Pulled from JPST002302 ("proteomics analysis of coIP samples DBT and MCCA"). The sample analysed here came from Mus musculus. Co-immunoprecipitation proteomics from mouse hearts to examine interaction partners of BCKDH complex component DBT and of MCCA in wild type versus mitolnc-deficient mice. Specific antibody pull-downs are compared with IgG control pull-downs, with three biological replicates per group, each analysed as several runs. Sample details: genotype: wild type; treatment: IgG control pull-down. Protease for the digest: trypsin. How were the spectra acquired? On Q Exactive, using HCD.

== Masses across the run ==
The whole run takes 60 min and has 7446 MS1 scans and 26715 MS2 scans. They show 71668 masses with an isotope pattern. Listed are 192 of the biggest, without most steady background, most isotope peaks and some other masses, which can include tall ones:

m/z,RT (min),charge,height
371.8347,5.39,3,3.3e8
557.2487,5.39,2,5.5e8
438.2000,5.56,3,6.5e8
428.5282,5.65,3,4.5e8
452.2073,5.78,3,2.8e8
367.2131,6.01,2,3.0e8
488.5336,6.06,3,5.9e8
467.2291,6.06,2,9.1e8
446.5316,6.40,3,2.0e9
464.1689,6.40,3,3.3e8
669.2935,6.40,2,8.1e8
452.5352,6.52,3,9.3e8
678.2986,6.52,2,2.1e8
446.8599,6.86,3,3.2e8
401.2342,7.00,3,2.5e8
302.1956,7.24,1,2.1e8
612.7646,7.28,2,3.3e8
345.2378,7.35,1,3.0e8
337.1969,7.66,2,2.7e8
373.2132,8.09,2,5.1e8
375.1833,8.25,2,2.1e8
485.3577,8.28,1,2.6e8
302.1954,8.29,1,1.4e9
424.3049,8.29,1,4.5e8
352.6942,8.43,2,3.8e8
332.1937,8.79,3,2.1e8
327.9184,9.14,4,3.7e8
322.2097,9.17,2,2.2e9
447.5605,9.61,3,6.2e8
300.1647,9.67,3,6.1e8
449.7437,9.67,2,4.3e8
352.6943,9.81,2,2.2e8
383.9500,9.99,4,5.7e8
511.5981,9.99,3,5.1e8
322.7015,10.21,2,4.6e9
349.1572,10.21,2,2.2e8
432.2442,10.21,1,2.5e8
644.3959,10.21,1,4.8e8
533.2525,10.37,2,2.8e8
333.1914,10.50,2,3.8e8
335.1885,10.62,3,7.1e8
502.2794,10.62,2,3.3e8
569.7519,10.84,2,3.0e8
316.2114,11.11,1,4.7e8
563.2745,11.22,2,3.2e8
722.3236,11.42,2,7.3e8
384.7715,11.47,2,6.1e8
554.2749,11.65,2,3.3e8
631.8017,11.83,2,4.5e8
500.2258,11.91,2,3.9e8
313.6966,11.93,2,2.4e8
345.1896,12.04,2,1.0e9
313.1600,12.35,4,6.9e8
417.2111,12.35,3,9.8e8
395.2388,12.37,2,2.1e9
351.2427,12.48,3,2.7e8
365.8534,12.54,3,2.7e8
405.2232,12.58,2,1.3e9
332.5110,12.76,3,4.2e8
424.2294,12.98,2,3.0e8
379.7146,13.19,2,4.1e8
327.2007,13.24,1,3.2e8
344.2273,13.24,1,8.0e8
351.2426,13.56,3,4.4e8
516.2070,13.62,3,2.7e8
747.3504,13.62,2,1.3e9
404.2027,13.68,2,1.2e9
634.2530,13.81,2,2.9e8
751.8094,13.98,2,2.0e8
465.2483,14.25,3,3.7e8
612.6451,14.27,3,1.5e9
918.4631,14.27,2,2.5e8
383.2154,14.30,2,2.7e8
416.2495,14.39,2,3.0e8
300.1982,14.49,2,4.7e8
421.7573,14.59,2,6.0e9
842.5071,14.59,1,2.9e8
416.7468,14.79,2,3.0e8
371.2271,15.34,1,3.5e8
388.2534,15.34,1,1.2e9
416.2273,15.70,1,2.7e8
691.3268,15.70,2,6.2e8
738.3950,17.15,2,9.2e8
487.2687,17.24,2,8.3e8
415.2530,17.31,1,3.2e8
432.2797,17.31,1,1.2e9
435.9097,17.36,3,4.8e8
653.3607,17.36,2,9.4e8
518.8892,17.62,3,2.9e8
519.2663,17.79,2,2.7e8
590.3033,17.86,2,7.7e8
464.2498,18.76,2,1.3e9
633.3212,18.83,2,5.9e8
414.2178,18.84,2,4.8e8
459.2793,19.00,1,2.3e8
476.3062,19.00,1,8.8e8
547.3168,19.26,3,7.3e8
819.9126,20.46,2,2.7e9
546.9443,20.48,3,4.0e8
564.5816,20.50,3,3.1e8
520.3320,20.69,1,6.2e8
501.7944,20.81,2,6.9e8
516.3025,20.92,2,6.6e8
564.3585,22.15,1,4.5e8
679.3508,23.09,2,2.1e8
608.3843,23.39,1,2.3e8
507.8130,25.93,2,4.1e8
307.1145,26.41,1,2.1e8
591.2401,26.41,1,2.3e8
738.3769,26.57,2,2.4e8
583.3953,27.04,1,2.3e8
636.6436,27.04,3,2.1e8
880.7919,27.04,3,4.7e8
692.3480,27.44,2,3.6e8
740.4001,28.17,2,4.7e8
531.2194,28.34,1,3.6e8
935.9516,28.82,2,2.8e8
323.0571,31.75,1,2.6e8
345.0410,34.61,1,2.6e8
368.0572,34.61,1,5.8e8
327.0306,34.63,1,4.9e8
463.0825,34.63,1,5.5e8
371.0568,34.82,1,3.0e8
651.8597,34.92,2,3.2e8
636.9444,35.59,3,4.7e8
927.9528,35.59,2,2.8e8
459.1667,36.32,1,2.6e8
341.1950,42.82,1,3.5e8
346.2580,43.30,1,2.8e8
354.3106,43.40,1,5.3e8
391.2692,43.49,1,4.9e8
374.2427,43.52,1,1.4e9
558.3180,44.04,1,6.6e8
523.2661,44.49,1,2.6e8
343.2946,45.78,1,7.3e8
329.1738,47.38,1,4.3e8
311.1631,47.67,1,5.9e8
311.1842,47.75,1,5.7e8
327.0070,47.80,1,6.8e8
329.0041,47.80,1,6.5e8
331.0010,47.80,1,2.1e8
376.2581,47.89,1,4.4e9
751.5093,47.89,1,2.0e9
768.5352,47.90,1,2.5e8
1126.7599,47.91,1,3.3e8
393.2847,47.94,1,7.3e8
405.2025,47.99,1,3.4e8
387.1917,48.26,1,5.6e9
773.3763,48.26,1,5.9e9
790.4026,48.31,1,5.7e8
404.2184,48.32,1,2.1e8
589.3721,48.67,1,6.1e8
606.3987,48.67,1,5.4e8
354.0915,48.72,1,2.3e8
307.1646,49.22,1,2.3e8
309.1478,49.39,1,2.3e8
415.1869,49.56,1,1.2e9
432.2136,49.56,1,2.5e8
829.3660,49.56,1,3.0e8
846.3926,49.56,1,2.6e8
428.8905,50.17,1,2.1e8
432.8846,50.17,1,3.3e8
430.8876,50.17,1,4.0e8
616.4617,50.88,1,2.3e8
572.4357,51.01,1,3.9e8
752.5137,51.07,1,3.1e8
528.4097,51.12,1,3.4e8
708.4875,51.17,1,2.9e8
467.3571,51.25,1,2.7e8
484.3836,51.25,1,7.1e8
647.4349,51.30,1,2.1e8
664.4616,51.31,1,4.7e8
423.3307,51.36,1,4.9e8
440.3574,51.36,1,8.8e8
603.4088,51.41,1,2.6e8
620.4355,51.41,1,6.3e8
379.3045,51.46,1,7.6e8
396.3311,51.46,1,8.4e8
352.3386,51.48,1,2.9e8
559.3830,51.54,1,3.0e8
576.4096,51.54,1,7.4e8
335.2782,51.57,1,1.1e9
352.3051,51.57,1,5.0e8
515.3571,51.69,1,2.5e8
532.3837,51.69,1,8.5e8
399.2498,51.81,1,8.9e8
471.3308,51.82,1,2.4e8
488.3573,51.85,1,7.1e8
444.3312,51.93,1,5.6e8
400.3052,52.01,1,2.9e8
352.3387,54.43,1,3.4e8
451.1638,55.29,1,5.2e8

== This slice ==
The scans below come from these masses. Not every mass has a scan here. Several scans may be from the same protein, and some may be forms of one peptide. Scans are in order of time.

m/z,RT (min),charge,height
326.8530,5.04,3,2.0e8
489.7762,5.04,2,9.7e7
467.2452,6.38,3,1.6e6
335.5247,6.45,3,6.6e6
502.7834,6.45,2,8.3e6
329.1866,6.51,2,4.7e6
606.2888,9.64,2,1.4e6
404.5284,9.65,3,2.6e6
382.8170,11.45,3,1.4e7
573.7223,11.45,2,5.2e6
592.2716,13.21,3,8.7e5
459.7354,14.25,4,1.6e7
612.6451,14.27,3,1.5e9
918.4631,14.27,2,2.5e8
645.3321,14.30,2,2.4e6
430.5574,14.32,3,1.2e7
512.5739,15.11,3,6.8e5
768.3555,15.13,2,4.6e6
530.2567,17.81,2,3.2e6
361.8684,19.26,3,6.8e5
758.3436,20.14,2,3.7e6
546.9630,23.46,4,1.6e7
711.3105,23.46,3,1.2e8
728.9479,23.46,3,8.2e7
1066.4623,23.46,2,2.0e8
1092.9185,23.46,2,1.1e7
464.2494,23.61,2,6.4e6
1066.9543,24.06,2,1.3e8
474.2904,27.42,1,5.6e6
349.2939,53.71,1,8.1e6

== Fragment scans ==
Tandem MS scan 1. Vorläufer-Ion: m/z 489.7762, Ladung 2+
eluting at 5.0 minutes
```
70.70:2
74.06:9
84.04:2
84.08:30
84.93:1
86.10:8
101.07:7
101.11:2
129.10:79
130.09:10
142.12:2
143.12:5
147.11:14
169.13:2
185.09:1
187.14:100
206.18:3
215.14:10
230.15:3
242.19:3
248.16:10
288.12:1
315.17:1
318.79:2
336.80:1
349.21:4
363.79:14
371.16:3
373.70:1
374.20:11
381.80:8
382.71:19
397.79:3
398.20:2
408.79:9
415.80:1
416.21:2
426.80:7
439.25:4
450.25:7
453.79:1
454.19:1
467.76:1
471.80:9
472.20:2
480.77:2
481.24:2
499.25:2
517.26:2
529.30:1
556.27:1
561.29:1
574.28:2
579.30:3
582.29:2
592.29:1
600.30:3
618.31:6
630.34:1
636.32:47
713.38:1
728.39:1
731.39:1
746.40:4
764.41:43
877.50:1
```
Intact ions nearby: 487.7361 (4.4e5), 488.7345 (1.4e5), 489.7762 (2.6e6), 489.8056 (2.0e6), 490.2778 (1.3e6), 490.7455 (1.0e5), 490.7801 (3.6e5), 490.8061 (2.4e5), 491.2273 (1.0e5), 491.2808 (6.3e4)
Interpretation: TLKGETTTK, almost certain, 99%
Peaks accounted for: 147.11 = y1, 248.16 = y2, 349.21 = y3, 450.25 = y4, 579.30 = y5, 636.32 = y6, 764.41 = y7, 382.71 = y7++, 877.50 = y8, 439.25 = y8++, 215.14 = b2, 529.30 = b5, 630.34 = b6, 731.39 = b7, 129.10 = y1-H2O, 130.09 = y1-NH3, 230.15 = y2-H2O, 561.29 = y5-H2O, 618.31 = y6-H2O, 746.40 = y7-H2O, 373.70 = y7-H2O++, 374.20 = y7-NH3++, 713.38 = b7-H2O, 74.06 = a1, 187.14 = a2, 480.77 = prec-H2O++, 242.19 = int LK, 288.12 = int GET, 315.17 = int KGE, 416.21 = int KGET, 84.04 = immonium E-H2O, 84.08 = immonium K-NH3, 86.10 = immonium L/I, 101.11 = immonium K

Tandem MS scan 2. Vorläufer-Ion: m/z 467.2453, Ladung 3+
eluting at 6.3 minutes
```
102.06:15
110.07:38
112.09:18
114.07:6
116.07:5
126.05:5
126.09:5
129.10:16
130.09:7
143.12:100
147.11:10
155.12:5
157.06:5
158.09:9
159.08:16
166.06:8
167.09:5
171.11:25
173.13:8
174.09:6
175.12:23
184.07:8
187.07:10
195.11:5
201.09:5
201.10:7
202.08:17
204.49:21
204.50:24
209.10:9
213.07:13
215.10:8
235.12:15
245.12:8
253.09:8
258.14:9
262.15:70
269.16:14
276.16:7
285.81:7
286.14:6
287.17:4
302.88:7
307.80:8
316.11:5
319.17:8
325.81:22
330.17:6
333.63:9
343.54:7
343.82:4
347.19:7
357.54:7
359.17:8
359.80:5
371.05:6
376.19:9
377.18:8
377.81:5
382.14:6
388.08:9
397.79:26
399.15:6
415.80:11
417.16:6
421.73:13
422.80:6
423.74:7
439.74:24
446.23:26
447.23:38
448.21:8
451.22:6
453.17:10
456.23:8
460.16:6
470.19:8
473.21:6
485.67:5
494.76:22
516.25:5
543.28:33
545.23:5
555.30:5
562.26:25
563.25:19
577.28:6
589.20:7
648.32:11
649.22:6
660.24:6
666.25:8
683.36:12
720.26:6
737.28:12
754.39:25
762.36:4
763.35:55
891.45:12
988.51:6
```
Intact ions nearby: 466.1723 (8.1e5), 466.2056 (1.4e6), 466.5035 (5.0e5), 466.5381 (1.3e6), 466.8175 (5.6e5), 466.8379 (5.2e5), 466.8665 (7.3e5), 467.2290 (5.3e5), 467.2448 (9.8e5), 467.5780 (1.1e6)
Interpretation: GGSLPPHAQVHGSR, almost certain, 99%
Peaks accounted for: 175.12 = y1, 262.15 = y2, 319.17 = y3, 456.23 = y4, 555.30 = y5, 683.36 = y6, 754.39 = y7, 891.45 = y8, 446.23 = y8++, 988.51 = y9, 494.76 = y9++, 543.28 = y10++, 202.08 = b3, 158.09 = y1-NH3, 245.12 = y2-NH3, 184.07 = b3-H2O, 174.09 = a3, 258.14 = int GSL, 110.07 = immonium H, 112.09 = immonium R-NH3
Another precursor seems to contribute: AVDAETAEK, charge 2, m/z 467.23; its peaks: 147.11 = y1, 171.11 = b2, 276.16 = y2, 286.14 = b3, 347.19 = y3, 577.28 = y5, 648.32 = y6, 763.35 = y7

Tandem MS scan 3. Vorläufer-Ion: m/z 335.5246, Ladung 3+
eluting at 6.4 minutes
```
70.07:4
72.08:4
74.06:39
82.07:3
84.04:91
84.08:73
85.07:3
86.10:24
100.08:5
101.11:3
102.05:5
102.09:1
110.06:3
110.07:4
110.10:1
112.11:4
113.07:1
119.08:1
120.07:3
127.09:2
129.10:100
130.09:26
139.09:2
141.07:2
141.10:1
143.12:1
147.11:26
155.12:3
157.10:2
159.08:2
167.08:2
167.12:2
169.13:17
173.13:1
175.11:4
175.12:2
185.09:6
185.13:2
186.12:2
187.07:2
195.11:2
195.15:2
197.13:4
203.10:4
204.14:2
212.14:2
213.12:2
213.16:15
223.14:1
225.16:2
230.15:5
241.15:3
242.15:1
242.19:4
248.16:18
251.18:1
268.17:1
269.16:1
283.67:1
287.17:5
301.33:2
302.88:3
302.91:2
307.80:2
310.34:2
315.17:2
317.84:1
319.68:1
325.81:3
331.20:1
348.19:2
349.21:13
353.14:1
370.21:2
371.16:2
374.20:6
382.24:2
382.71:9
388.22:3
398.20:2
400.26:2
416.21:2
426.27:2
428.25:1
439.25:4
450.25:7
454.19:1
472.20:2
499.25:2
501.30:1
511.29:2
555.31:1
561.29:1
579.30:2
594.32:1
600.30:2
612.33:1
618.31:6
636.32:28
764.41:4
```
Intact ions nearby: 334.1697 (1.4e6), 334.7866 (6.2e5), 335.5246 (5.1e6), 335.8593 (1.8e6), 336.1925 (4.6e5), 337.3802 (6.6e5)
Against scan 1, the neutral mass is about 26.01 Da heavier. Shared peaks include that scan's y2, y3, y4, y5, y6, y7, y7++ and y8++. Moved by the same mass: that scan's b2 to 241.15, b5 to 555.31.
Interpretation: [Delta:H(2)C(2)]-TLKGETTTK, highly likely, 90%
Peaks accounted for: 147.11 = y1, 74.06 = y1++, 248.16 = y2, 349.21 = y3, 175.11 = y3++, 450.25 = y4, 579.30 = y5, 636.32 = y6, 764.41 = y7, 382.71 = y7++, 439.25 = y8++, 241.15 = b2, 185.13 = b3++, 426.27 = b4, 555.31 = b5, 129.10 = y1-H2O, 130.09 = y1-NH3, 230.15 = y2-H2O, 331.20 = y3-H2O, 561.29 = y5-H2O, 618.31 = y6-H2O, 374.20 = y7-NH3++, 223.14 = b2-H2O, 319.68 = b6-H2O++, 370.21 = b7-H2O++, 100.08 = a1, 213.16 = a2, 315.17 = int KGE, 416.21 = int KGET, 428.25 = int LKGE, 84.04 = immonium E-H2O, 84.08 = immonium K-NH3, 86.10 = immonium L/I, 101.11 = immonium K, 102.05 = immonium E

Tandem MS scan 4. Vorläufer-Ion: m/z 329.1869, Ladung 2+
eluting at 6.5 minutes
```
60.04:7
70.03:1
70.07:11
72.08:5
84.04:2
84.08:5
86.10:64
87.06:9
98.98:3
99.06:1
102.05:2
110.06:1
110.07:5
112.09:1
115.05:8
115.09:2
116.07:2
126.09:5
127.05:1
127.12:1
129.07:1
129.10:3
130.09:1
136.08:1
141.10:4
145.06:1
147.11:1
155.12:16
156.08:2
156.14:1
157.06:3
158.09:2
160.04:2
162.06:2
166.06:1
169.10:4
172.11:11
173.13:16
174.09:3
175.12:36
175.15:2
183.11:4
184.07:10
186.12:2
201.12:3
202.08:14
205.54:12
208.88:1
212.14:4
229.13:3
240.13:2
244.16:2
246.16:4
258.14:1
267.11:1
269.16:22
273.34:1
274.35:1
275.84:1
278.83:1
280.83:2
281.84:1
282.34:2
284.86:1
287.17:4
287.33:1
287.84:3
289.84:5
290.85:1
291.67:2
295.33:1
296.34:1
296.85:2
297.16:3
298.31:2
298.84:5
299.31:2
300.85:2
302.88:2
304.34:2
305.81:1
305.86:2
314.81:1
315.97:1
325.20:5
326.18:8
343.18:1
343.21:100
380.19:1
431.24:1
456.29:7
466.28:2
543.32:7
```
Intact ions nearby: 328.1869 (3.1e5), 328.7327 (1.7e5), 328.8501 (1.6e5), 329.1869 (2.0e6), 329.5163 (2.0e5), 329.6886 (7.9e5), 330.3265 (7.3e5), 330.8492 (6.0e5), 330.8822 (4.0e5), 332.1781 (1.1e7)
Interpretation: GGSLPAR, almost certain, 98%
Peaks accounted for: 175.12 = y1, 246.16 = y2, 343.21 = y3, 456.29 = y4, 543.32 = y5, 115.05 = b2, 202.08 = b3, 158.09 = y1-NH3, 229.13 = y2-NH3, 325.20 = y3-H2O, 326.18 = y3-NH3, 291.67 = y6-H2O++, 184.07 = b3-H2O, 297.16 = b4-H2O, 87.06 = a2, 174.09 = a3, 127.05 = int GS-H2O, 141.10 = int PA-CO, 145.06 = int GS, 169.10 = int PA, 173.13 = int SL-CO, 183.11 = int SL-H2O, 201.12 = int SL, 240.13 = int GSL-H2O, 258.14 = int GSL, 60.04 = immonium S, 70.07 = immonium P, 86.10 = immonium L/I, 112.09 = immonium R-NH3

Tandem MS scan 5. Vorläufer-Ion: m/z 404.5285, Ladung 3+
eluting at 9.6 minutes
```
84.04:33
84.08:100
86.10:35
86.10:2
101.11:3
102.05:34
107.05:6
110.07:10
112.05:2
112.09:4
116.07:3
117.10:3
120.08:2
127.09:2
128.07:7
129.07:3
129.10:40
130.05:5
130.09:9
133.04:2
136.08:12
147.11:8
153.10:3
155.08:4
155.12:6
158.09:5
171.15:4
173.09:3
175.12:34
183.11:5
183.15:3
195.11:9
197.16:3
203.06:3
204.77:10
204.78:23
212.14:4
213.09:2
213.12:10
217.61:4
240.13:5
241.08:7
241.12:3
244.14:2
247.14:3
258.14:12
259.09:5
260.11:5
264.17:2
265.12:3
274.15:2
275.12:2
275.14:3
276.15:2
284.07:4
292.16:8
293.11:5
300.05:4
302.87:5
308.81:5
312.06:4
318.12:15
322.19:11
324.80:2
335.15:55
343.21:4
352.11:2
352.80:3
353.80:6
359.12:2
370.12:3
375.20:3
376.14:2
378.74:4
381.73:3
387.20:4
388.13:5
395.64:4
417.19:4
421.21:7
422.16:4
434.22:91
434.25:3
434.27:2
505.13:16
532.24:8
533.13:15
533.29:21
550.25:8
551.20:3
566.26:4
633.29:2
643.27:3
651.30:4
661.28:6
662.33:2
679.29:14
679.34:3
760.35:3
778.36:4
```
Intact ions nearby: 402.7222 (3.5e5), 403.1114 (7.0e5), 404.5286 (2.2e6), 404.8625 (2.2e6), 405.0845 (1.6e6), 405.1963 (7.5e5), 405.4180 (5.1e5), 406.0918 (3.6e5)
Interpretation: KYEEEVVC[Carbamidomethyl]R, almost certain, 99%
Peaks accounted for: 175.12 = y1, 335.15 = y2, 434.22 = y3, 217.61 = y3++, 533.29 = y4, 662.33 = y5, 292.16 = b2, 421.21 = b3, 550.25 = b4, 679.29 = b5, 778.36 = b6, 158.09 = y1-NH3, 318.12 = y2-NH3, 417.19 = y3-NH3, 274.15 = b2-H2O, 275.14 = b2-NH3, 532.24 = b4-H2O, 661.28 = b5-H2O, 760.35 = b6-H2O, 101.11 = a1, 264.17 = a2, 651.30 = a5, 370.12 = int EEE-H2O, 388.13 = int EEE, 422.16 = int YEE, 551.20 = int YEEE, 84.04 = immonium E-H2O, 84.08 = immonium K-NH3, 102.05 = immonium E, 112.09 = immonium R-NH3, 133.04 = immonium C(cam), 136.08 = immonium Y

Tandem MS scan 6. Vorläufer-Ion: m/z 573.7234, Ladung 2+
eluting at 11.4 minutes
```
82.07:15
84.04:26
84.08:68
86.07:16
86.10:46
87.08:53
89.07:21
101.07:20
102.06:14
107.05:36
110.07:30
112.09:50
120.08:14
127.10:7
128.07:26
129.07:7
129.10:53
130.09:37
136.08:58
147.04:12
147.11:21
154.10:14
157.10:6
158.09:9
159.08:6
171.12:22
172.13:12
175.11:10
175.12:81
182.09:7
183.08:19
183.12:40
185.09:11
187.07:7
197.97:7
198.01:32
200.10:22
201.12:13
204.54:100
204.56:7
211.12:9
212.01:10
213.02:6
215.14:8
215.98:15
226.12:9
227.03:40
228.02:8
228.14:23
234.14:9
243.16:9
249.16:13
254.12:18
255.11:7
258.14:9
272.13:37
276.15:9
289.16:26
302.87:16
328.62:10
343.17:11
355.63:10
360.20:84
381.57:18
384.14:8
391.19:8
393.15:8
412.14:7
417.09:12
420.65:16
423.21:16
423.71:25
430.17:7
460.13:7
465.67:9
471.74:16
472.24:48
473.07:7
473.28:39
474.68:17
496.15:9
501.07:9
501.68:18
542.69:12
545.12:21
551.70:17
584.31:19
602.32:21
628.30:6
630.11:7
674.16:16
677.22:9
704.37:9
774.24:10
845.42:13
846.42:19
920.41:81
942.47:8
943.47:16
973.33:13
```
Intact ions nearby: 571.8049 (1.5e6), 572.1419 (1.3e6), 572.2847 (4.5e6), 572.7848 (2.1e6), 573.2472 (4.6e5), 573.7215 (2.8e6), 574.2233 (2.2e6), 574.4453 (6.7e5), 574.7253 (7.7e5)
Interpretation: AQYEEIANR plus an iron(III) ion in place of three protons (+52.911 Da), site not determined, highly likely, 90%
Peaks accounted for: 175.12 = y1, 289.16 = y2, 360.20 = y3, 473.28 = y4, 602.32 = y5, 200.10 = b2, 545.12 = b4, 674.16 = b5, 158.09 = y1-NH3, 272.13 = y2-NH3, 343.17 = y3-NH3, 584.31 = y5-H2O, 182.09 = b2-H2O, 183.08 = b2-NH3, 84.04 = immonium E-H2O, 86.10 = immonium L/I, 101.07 = immonium Q, 102.06 = immonium E, 112.09 = immonium R-NH3, 136.08 = immonium Y

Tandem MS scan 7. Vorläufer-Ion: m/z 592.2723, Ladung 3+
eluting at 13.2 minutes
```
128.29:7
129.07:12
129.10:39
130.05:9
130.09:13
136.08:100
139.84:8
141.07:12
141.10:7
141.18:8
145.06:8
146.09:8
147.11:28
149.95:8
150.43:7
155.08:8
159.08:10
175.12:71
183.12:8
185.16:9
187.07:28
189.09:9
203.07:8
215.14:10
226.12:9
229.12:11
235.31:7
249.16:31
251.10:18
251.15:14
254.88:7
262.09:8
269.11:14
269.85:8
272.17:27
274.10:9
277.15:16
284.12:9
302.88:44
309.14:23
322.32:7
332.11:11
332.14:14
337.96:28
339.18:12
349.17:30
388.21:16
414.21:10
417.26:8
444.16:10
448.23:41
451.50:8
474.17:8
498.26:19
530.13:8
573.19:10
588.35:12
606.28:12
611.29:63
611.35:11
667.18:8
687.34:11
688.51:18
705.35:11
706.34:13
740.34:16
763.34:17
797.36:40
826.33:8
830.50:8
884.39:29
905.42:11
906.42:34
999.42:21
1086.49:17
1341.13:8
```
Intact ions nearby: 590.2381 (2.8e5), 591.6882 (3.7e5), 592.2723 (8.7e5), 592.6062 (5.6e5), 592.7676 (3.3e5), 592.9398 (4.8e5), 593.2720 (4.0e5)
Interpretation: LHHMSVADSGEYVC[Propionamide]R, highly likely, 90%
Peaks accounted for: 175.12 = y1, 349.17 = y2, 448.23 = y3, 611.29 = y4, 740.34 = y5, 797.36 = y6, 884.39 = y7, 999.42 = y8, 251.15 = b2, 388.21 = b3, 606.28 = b5, 705.35 = b6, 332.14 = y2-NH3, 687.34 = b6-H2O, 274.10 = int ADS, 136.08 = immonium Y

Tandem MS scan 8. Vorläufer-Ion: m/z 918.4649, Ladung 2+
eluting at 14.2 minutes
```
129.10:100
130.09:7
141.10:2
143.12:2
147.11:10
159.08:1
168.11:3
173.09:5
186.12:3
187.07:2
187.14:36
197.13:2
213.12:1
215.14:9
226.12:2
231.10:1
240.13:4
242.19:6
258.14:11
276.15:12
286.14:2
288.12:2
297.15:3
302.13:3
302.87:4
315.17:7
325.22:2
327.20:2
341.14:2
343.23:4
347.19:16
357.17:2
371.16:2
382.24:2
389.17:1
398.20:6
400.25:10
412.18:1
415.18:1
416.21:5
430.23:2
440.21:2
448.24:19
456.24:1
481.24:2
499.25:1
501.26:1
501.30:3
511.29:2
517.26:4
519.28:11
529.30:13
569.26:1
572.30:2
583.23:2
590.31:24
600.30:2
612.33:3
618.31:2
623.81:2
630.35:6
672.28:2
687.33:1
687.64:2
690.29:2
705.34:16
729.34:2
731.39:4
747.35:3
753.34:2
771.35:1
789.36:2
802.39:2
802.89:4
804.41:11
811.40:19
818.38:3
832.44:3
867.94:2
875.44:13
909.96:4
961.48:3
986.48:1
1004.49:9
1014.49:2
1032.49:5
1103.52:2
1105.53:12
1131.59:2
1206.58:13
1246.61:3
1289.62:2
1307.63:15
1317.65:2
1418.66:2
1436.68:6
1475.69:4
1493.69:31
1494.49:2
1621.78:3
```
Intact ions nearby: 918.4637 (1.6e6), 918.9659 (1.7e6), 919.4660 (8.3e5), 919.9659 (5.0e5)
Interpretation: TLKGETTTEAVDAATAEK, almost certain, 99%
Peaks accounted for: 147.11 = y1, 276.15 = y2, 347.19 = y3, 448.24 = y4, 519.28 = y5, 590.31 = y6, 705.34 = y7, 804.41 = y8, 875.44 = y9, 1004.49 = y10, 1105.53 = y11, 1206.58 = y12, 1307.63 = y13, 1436.68 = y14, 1493.69 = y15, 747.35 = y15++, 1621.78 = y16, 811.40 = y16++, 867.94 = y17++, 215.14 = b2, 343.23 = b3, 400.25 = b4, 529.30 = b5, 630.35 = b6, 731.39 = b7, 832.44 = b8, 961.48 = b9, 481.24 = b9++, 1131.59 = b11, 1246.61 = b12, 623.81 = b12++, 1317.65 = b13, 129.10 = y1-H2O, 130.09 = y1-NH3, 258.14 = y2-H2O, 430.23 = y4-H2O, 501.26 = y5-H2O, 572.30 = y6-H2O, 687.33 = y7-H2O, 986.48 = y10-H2O, 1289.62 = y13-H2O, 1418.66 = y14-H2O, 1475.69 = y15-H2O, 802.39 = y16-H2O++, 197.13 = b2-H2O, 325.22 = b3-H2O, 382.24 = b4-H2O, 511.29 = b5-H2O, 612.33 = b6-H2O, 187.14 = a2, 501.30 = a5, 909.96 = prec-NH3++, 159.08 = int GE-CO, 173.09 = int AT, 186.12 = int KG, 187.07 = int GE, 231.10 = int ET, 242.19 = int LK, 286.14 = int AVD, 288.12 = int GET, 297.15 = int KGE-H2O, 302.13 = int TEA, 315.17 = int KGE, 357.17 = int AVDA, 389.17 = int GETT, 415.18 = int EAVD, 416.21 = int KGET, 802.89 = y16-H2O++ M+1

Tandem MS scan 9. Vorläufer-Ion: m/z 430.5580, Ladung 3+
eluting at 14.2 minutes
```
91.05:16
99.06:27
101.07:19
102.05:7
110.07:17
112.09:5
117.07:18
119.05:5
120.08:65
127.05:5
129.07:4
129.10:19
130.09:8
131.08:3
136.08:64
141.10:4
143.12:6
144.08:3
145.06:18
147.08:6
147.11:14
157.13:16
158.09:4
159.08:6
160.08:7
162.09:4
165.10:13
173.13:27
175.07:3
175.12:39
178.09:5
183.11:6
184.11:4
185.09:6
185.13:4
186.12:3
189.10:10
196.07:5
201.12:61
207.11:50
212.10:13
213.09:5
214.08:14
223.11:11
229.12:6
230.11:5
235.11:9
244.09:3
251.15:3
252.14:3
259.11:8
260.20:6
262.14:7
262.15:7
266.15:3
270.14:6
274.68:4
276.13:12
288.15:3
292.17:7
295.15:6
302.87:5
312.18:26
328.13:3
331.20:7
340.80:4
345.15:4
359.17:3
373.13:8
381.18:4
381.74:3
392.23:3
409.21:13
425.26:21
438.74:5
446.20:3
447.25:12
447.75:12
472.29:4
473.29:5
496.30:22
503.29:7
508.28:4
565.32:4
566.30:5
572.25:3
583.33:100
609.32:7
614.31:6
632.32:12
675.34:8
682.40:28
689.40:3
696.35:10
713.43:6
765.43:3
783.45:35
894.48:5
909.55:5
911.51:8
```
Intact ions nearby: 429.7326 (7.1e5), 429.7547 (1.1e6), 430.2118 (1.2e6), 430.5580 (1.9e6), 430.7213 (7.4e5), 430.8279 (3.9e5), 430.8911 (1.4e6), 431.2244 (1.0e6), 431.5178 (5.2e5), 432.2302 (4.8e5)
Interpretation: GSSFQTVSALHR, almost certain, 99%
Peaks accounted for: 175.12 = y1, 312.18 = y2, 425.26 = y3, 496.30 = y4, 583.33 = y5, 292.17 = y5++, 682.40 = y6, 783.45 = y7, 392.23 = y7++, 911.51 = y8, 145.06 = b2, 158.09 = y1-NH3, 295.15 = y2-NH3, 565.32 = y5-H2O, 566.30 = y5-NH3, 765.43 = y7-H2O, 894.48 = y8-NH3, 447.25 = y8-H2O++, 447.75 = y8-NH3++, 127.05 = b2-H2O, 214.08 = b3-H2O, 117.07 = a2, 131.08 = int SA-CO, 147.08 = int SS-CO, 157.13 = int AL-CO, 159.08 = int SA, 173.13 = int TV-CO, 175.07 = int SS, 183.11 = int TV-H2O, 185.13 = int AL, 201.12 = int TV, 207.11 = int SF-CO, 212.10 = int QT-H2O, 230.11 = int QT, 235.11 = int SF, 251.15 = int LH, 270.14 = int TVS-H2O, 276.13 = int FQ, 288.15 = int TVS, 101.07 = immonium Q, 110.07 = immonium H, 112.09 = immonium R-NH3, 120.08 = immonium F

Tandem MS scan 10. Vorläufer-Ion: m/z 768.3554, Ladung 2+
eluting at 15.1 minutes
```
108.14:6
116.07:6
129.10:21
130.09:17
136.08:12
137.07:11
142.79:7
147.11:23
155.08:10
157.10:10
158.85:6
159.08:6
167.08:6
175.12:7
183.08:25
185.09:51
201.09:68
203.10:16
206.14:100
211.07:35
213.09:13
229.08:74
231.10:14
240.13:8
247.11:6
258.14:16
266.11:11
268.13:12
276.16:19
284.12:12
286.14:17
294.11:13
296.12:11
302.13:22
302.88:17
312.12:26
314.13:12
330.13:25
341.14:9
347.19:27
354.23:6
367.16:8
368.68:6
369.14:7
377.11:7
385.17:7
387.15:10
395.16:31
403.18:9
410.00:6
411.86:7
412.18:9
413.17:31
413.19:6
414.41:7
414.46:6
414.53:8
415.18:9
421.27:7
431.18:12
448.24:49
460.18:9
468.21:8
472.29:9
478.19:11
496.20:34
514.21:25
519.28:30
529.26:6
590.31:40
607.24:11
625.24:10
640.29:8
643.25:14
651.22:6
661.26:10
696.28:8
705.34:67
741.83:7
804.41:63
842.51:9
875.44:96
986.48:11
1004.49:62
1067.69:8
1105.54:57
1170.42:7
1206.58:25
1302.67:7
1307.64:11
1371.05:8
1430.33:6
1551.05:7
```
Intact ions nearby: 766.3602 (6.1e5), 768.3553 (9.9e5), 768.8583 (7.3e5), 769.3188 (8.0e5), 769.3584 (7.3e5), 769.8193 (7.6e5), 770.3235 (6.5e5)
Against scan 8, this peptide measures about 300.22 Da lighter. The peaks in common include that scan's y6, y7, y8, y9, y10, y11, y12 and y13. Shifted by that mass: scan 8's b5 to 229.08 (b2 here), b6 to 330.13 (b3 here), b7 to 431.18 (b4 here), b9 to 661.26 (b6 here).
Interpretation: [Acetyl]-GETTTEAVDAATAEK, highly likely, 85%
Peaks accounted for: 147.11 = y1, 276.16 = y2, 347.19 = y3, 448.24 = y4, 519.28 = y5, 590.31 = y6, 705.34 = y7, 804.41 = y8, 875.44 = y9, 1004.49 = y10, 1105.54 = y11, 1206.58 = y12, 1307.64 = y13, 229.08 = b2, 330.13 = b3, 431.18 = b4, 661.26 = b6, 129.10 = y1-H2O, 130.09 = y1-NH3, 258.14 = y2-H2O, 986.48 = y10-H2O, 211.07 = b2-H2O, 312.12 = b3-H2O, 413.17 = b4-H2O, 514.21 = b5-H2O, 643.25 = b6-H2O, 201.09 = a2, 302.13 = a3, 403.18 = a4, 185.09 = int TT-H2O, 203.10 = int TT, 213.09 = int ET-H2O, 231.10 = int ET, 286.14 = int AVD, 415.18 = int EAVD

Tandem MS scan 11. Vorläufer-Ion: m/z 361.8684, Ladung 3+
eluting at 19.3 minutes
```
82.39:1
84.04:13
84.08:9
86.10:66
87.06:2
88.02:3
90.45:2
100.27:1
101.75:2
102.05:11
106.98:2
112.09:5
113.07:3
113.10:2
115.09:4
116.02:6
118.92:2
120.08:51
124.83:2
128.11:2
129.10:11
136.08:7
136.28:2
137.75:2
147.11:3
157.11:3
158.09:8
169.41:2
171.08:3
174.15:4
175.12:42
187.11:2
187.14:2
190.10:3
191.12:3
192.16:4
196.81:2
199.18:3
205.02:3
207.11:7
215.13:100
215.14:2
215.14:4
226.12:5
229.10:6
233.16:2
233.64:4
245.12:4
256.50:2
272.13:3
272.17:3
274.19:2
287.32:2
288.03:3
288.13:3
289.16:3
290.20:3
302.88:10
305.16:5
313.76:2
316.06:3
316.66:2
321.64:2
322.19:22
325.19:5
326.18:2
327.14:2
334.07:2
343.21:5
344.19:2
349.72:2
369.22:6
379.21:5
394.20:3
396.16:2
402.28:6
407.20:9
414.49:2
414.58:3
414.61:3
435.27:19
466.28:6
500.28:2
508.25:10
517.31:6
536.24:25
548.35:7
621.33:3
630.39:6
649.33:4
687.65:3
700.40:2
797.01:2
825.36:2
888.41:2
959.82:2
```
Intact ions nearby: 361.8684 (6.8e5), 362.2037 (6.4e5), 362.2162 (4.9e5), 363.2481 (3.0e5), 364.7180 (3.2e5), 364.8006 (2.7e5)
Interpretation: RSYEIIFR, almost certain, 98%
Peaks accounted for: 175.12 = y1, 322.19 = y2, 435.27 = y3, 548.35 = y4, 407.20 = b3, 536.24 = b4, 649.33 = b5, 157.11 = y1-H2O, 158.09 = y1-NH3, 305.16 = y2-NH3, 379.21 = a3, 508.25 = a4, 621.33 = a5, 84.04 = immonium E-H2O, 86.10 = immonium L/I, 102.05 = immonium E, 112.09 = immonium R-NH3, 120.08 = immonium F, 136.08 = immonium Y

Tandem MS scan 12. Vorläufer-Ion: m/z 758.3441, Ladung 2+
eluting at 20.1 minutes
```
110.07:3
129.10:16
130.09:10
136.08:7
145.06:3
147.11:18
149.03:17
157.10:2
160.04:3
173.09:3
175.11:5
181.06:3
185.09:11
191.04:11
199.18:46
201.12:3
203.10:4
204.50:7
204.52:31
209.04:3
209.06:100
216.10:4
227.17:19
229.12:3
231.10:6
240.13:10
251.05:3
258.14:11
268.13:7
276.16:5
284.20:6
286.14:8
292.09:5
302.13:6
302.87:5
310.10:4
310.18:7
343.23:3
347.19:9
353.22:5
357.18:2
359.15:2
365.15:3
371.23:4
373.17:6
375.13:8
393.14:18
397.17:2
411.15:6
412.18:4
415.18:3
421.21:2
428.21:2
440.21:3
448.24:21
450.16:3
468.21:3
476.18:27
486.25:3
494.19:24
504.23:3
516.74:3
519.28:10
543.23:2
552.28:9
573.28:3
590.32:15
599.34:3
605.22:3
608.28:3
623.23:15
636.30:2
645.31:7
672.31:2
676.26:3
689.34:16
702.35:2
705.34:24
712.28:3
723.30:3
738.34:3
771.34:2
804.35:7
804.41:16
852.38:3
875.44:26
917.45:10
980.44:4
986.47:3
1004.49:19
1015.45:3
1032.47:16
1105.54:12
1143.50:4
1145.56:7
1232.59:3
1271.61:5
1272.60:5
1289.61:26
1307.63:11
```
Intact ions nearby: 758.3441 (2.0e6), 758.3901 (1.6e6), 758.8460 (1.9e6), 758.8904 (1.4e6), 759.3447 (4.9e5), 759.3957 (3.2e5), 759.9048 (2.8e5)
Against scan 10, this peptide measures about 20.02 Da lighter. Recurring here: scan 10's y5, y6, y7, y8, y9, y10, y11 and y13. Shifted by that mass: that scan's b2 to 209.06, b3 to 310.10, b4 to 411.15.
Interpretation: GETTTEAVDAATAEK and a sodium ion in place of a proton (+21.982 Da), position not fixed by the fragments, highly likely, 90%
Peaks accounted for: 147.11 = y1, 276.16 = y2, 347.19 = y3, 448.24 = y4, 519.28 = y5, 590.32 = y6, 705.34 = y7, 804.41 = y8, 875.44 = y9, 1004.49 = y10, 1105.54 = y11, 1307.63 = y13, 209.06 = b2, 310.10 = b3, 411.15 = b4, 712.28 = b7, 129.10 = y1-H2O, 130.09 = y1-NH3, 258.14 = y2-H2O, 986.47 = y10-H2O, 1289.61 = y13-H2O, 645.31 = y13-H2O++, 191.04 = b2-H2O, 292.09 = b3-H2O, 393.14 = b4-H2O, 494.19 = b5-H2O, 623.23 = b6-H2O, 181.06 = a2, 173.09 = int AT, 175.11 = int TT-CO, 185.09 = int TT-H2O, 203.10 = int TT, 231.10 = int TE, 286.14 = int AVD, 302.13 = int TEA, 357.18 = int AVDA, 359.15 = int DAAT, 373.17 = int ATAE, 415.18 = int EAVD

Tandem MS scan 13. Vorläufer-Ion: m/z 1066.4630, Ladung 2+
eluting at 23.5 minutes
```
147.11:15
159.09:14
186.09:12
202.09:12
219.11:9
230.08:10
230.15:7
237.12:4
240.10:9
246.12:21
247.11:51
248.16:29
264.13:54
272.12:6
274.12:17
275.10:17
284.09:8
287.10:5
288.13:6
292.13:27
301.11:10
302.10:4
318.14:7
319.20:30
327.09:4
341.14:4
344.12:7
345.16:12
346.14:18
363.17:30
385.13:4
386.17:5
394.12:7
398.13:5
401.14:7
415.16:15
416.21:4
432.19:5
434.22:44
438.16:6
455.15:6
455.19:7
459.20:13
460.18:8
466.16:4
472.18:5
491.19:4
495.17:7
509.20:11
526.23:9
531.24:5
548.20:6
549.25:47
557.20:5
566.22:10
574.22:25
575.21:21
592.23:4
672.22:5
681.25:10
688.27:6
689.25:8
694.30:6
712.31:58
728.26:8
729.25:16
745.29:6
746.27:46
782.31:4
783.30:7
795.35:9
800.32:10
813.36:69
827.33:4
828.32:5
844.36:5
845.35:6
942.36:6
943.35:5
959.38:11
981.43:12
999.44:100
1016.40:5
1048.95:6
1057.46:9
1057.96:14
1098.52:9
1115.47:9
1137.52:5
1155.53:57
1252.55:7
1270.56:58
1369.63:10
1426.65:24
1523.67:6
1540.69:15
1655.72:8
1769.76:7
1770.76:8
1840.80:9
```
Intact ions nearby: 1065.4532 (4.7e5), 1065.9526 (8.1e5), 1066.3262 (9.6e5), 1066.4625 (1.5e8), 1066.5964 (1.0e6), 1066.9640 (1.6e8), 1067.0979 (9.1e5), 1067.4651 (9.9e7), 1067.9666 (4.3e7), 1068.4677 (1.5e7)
Interpretation: QYANDNGVDGVWTYDDATK, almost certain, 99%
Peaks accounted for: 147.11 = y1, 248.16 = y2, 319.20 = y3, 434.22 = y4, 549.25 = y5, 712.31 = y6, 813.36 = y7, 999.44 = y8, 1098.52 = y9, 1155.53 = y10, 1270.56 = y11, 1369.63 = y12, 1426.65 = y13, 1540.69 = y14, 1655.72 = y15, 1769.76 = y16, 1840.80 = y17, 292.13 = b2, 363.17 = b3, 592.23 = b5, 230.15 = y2-H2O, 416.21 = y4-H2O, 531.24 = y5-H2O, 694.30 = y6-H2O, 795.35 = y7-H2O, 981.43 = y8-H2O, 1137.52 = y10-H2O, 1252.55 = y11-H2O, 1523.67 = y14-NH3, 274.12 = b2-H2O, 275.10 = b2-NH3, 345.16 = b3-H2O, 346.14 = b3-NH3, 459.20 = b4-H2O, 460.18 = b4-NH3, 574.22 = b5-H2O, 575.21 = b5-NH3, 688.27 = b6-H2O, 689.25 = b6-NH3, 745.29 = b7-H2O, 746.27 = b7-NH3, 844.36 = b8-H2O, 845.35 = b8-NH3, 959.38 = b9-H2O, 1016.40 = b10-H2O, 1115.47 = b11-H2O, 264.13 = a2, 1057.46 = prec-H2O++, 1057.96 = prec-NH3++, 186.09 = int AN, 230.08 = int ND, 272.12 = int GVD, 287.10 = int DNG, 288.13 = int WT, 301.11 = int AND, 302.10 = int DDA, 344.12 = int NDN, 386.17 = int DNGV, 394.12 = int YDD, 401.14 = int NDNG, 415.16 = int ANDN, 495.17 = int TYDD, 159.09 = immonium W, 1770.76 = y16 M+1

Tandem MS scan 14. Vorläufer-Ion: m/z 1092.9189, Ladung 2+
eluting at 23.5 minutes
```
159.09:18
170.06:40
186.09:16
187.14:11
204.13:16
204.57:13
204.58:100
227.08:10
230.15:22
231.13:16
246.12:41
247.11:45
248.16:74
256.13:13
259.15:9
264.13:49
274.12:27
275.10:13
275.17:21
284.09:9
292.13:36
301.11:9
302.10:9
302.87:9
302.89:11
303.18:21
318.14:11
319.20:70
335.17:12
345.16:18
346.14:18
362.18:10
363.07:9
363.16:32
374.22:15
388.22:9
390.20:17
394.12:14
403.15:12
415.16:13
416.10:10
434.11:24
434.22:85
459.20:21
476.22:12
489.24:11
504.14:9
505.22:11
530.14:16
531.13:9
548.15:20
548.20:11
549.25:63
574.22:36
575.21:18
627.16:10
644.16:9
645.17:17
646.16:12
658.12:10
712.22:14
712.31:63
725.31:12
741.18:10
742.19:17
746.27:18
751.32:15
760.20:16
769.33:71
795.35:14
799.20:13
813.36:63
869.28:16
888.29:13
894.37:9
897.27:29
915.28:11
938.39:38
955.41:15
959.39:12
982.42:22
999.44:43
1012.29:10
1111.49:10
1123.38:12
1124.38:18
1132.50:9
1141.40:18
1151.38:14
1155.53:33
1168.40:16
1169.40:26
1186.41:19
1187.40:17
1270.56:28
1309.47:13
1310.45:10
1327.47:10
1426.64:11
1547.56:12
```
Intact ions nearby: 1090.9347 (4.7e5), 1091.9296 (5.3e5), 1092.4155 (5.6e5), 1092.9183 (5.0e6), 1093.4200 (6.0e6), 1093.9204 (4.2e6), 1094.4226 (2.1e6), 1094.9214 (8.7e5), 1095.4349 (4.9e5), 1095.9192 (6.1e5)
Relative to scan 13, the neutral mass is about 52.91 Da heavier. The peaks in common include scan 13's y4, y5, y6, y7, y8, y10, y11 and y13.
Interpretation: QYANDNGVDGVWTYDDATK with an iron(III) ion in place of three protons (+52.911 Da); the site is not settled, highly likely, 90%
Peaks accounted for: 248.16 = y2, 319.20 = y3, 434.22 = y4, 549.25 = y5, 712.31 = y6, 813.36 = y7, 999.44 = y8, 1155.53 = y10, 1270.56 = y11, 1426.64 = y13, 292.13 = b2, 363.16 = b3, 915.28 = b8, 230.15 = y2-H2O, 231.13 = y2-NH3, 795.35 = y7-H2O, 982.42 = y8-NH3, 274.12 = b2-H2O, 275.10 = b2-NH3, 345.16 = b3-H2O, 346.14 = b3-NH3, 459.20 = b4-H2O, 741.18 = b6-H2O, 897.27 = b8-H2O, 1012.29 = b9-H2O, 264.13 = a2, 335.17 = a3, 186.09 = int AN, 302.10 = int DDA, 394.12 = int YDD, 403.15 = int DDAT, 159.09 = immonium W

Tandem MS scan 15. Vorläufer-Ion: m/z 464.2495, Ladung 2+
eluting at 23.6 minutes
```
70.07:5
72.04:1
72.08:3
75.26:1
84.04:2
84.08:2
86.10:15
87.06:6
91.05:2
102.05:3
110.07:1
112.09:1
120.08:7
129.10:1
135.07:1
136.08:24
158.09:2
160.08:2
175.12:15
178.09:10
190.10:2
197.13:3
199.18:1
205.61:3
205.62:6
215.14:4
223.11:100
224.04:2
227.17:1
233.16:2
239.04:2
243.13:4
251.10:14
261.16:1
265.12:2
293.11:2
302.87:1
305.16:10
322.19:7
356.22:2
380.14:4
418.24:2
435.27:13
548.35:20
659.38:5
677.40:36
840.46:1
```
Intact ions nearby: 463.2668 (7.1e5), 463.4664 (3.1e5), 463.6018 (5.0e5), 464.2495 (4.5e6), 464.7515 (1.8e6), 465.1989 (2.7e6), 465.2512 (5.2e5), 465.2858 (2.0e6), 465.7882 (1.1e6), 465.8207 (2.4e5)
Compared with scan 11, this peptide measures about 156.10 Da lighter. The peaks in common include that scan's y1, y2, y3 and y4. Moved by the same mass: scan 11's b3 to 251.10 (b2 here), b4 to 380.14 (b3 here).
Interpretation: SYEIIFR, almost certain, 99%
Peaks accounted for: 175.12 = y1, 322.19 = y2, 435.27 = y3, 548.35 = y4, 677.40 = y5, 840.46 = y6, 251.10 = b2, 380.14 = b3, 158.09 = y1-NH3, 305.16 = y2-NH3, 418.24 = y3-NH3, 659.38 = y5-H2O, 223.11 = a2, 199.18 = int II-CO, 215.14 = int EI-CO, 227.17 = int II, 233.16 = int IF-CO, 243.13 = int EI, 261.16 = int IF, 265.12 = int YE-CO, 293.11 = int YE, 356.22 = int EII, 84.04 = immonium E-H2O, 86.10 = immonium L/I, 102.05 = immonium E, 112.09 = immonium R-NH3, 120.08 = immonium F, 136.08 = immonium Y

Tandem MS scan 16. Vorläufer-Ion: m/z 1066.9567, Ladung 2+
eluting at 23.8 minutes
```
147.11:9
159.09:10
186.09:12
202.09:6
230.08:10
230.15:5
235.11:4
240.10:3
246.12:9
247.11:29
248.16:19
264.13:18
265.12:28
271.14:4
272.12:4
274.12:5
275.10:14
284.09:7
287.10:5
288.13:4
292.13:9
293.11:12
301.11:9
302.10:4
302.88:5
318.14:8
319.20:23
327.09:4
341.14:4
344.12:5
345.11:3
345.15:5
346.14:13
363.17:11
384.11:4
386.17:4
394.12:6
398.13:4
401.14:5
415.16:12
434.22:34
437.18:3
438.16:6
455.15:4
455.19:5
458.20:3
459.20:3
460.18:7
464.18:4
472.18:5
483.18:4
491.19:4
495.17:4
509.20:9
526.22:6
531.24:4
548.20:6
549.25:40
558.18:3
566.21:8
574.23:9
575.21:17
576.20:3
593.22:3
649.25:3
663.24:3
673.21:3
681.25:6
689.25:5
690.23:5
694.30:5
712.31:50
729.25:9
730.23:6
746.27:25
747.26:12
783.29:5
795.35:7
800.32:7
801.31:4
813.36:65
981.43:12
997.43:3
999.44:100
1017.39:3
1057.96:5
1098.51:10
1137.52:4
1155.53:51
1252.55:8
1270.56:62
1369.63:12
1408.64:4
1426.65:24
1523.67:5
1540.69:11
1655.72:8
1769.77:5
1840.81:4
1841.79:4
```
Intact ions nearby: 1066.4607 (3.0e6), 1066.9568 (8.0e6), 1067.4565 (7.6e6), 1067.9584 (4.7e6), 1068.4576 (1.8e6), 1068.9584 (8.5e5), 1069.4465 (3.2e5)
Compared with scan 13, the neutral mass is about 0.99 Da heavier. The peaks in common include that scan's y8, y9, y10, y11, y12, y13, y14 and y15. Moved by the same mass: scan 13's b5 to 593.22, y17 to 1841.79.
Interpretation: QYAN[Deamidated]DNGVDGVWTYDDATK, more likely than not, 65%; QYANDNGVDGVWTYDDATK as its M+1 isotope, less likely, 15%; Q[Deamidated]YANDNGVDGVWTYDDATK, less likely, 15%
Fragments explained for the first candidate: 147.11 = y1, 248.16 = y2, 319.20 = y3, 434.22 = y4, 549.25 = y5, 712.31 = y6, 813.36 = y7, 999.44 = y8, 1098.51 = y9, 1155.53 = y10, 1270.56 = y11, 1369.63 = y12, 1426.65 = y13, 1540.69 = y14, 1655.72 = y15, 1841.79 = y17, 292.13 = b2, 363.17 = b3, 593.22 = b5, 230.15 = y2-H2O, 531.24 = y5-H2O, 694.30 = y6-H2O, 795.35 = y7-H2O, 981.43 = y8-H2O, 1137.52 = y10-H2O, 1252.55 = y11-H2O, 1408.64 = y13-H2O, 1523.67 = y14-NH3, 274.12 = b2-H2O, 275.10 = b2-NH3, 345.15 = b3-H2O, 346.14 = b3-NH3, 460.18 = b4-H2O, 575.21 = b5-H2O, 689.25 = b6-H2O, 690.23 = b6-NH3, 746.27 = b7-H2O, 747.26 = b7-NH3, 1017.39 = b10-H2O, 264.13 = a2, 1057.96 = prec-H2O++, 230.08 = int DN, 235.11 = int YA, 247.11 = int TY-H2O, 265.12 = int TY, 271.14 = int NGV, 272.12 = int GVD, 287.10 = int DNG, 288.13 = int WT, 302.10 = int AN[Deamidated]D, 386.17 = int DNGV, 394.12 = int YDD, 458.20 = int DGVW, 495.17 = int TYDD, 159.09 = immonium W

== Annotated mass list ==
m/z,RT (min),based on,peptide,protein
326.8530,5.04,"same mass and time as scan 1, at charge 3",TLKGETTTK,"spg of Streptococcus sp., a contaminant"
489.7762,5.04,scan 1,TLKGETTTK,"spg of Streptococcus sp., a contaminant"
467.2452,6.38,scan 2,GGSLPPHAQVHGSR,a variant or close relative of Hspg2
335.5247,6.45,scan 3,[Delta:H(2)C(2)]-TLKGETTTK,"spg of Streptococcus sp., a contaminant"
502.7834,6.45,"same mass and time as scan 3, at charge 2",[Delta:H(2)C(2)]-TLKGETTTK,"spg of Streptococcus sp., a contaminant"
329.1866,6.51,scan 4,GGSLPAR,a variant or close relative of Hspg2
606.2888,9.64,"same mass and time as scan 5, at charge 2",KYEEEVVC[Carbamidomethyl]R,-
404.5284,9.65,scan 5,KYEEEVVC[Carbamidomethyl]R,-
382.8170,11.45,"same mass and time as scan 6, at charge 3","AQYEEIANR and an iron(III) ion in place of three protons (+52.911 Da), position not fixed by the fragments","KRT5 of Homo sapiens (or a close relative), a contaminant"
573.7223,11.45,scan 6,"AQYEEIANR plus an iron(III) ion in place of three protons (+52.911 Da), site not determined","KRT5 of Homo sapiens (or a close relative), a contaminant"
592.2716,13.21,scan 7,LHHMSVADSGEYVC[Propionamide]R,Hspg2
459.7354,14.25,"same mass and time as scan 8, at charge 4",TLKGETTTEAVDAATAEK,"spg of Streptococcus sp., a contaminant"
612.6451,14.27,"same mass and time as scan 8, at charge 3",TLKGETTTEAVDAATAEK,"spg of Streptococcus sp., a contaminant"
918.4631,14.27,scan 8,TLKGETTTEAVDAATAEK,"spg of Streptococcus sp., a contaminant"
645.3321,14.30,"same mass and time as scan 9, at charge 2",GSSFQTVSALHR,Myh6 (or a close relative)
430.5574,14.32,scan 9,GSSFQTVSALHR,Myh6 (or a close relative)
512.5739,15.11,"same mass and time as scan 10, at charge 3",[Acetyl]-GETTTEAVDAATAEK,"spg of Streptococcus sp., a contaminant"
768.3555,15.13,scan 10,[Acetyl]-GETTTEAVDAATAEK,"spg of Streptococcus sp., a contaminant"
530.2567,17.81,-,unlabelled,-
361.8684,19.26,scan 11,RSYEIIFR,Hspg2
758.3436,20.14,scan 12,"GETTTEAVDAATAEK and a sodium ion in place of a proton (+21.982 Da), position not fixed by the fragments","spg of Streptococcus sp., a contaminant"
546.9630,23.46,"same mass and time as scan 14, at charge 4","QYANDNGVDGVWTYDDATK and an iron(III) ion in place of three protons (+52.911 Da), position not fixed by the fragments","spg of Streptococcus sp., a contaminant"
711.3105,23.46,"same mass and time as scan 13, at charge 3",QYANDNGVDGVWTYDDATK,"spg of Streptococcus sp., a contaminant"
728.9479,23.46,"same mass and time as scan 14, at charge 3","QYANDNGVDGVWTYDDATK and an iron(III) ion in place of three protons (+52.911 Da), position not fixed by the fragments","spg of Streptococcus sp., a contaminant"
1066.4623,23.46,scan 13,QYANDNGVDGVWTYDDATK,"spg of Streptococcus sp., a contaminant"
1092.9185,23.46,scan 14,QYANDNGVDGVWTYDDATK with an iron(III) ion in place of three protons (+52.911 Da); the site is not settled,"spg of Streptococcus sp., a contaminant"
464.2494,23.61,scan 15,SYEIIFR,Hspg2
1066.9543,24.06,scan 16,QYAN[Deamidated]DNGVDGVWTYDDATK (modification uncertain),"spg of Streptococcus sp., a contaminant"
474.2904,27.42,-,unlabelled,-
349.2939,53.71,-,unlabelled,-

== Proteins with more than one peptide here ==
- Scans 1, 3, 8, 10, 12, 13, 14 and 16: 4 peptides of Immunoglobulin G-binding protein G (spg, P06654, Streptococcus sp.), a common contaminant. These scans cover residues 237-254, 307-315 and 328-346 of its 448 residues.
- Scans 2, 4, 7, 11 and 15: 5 peptides of Basement membrane-specific heparan sulfate proteoglycan core protein (Hspg2, Q05793) or of its close relatives.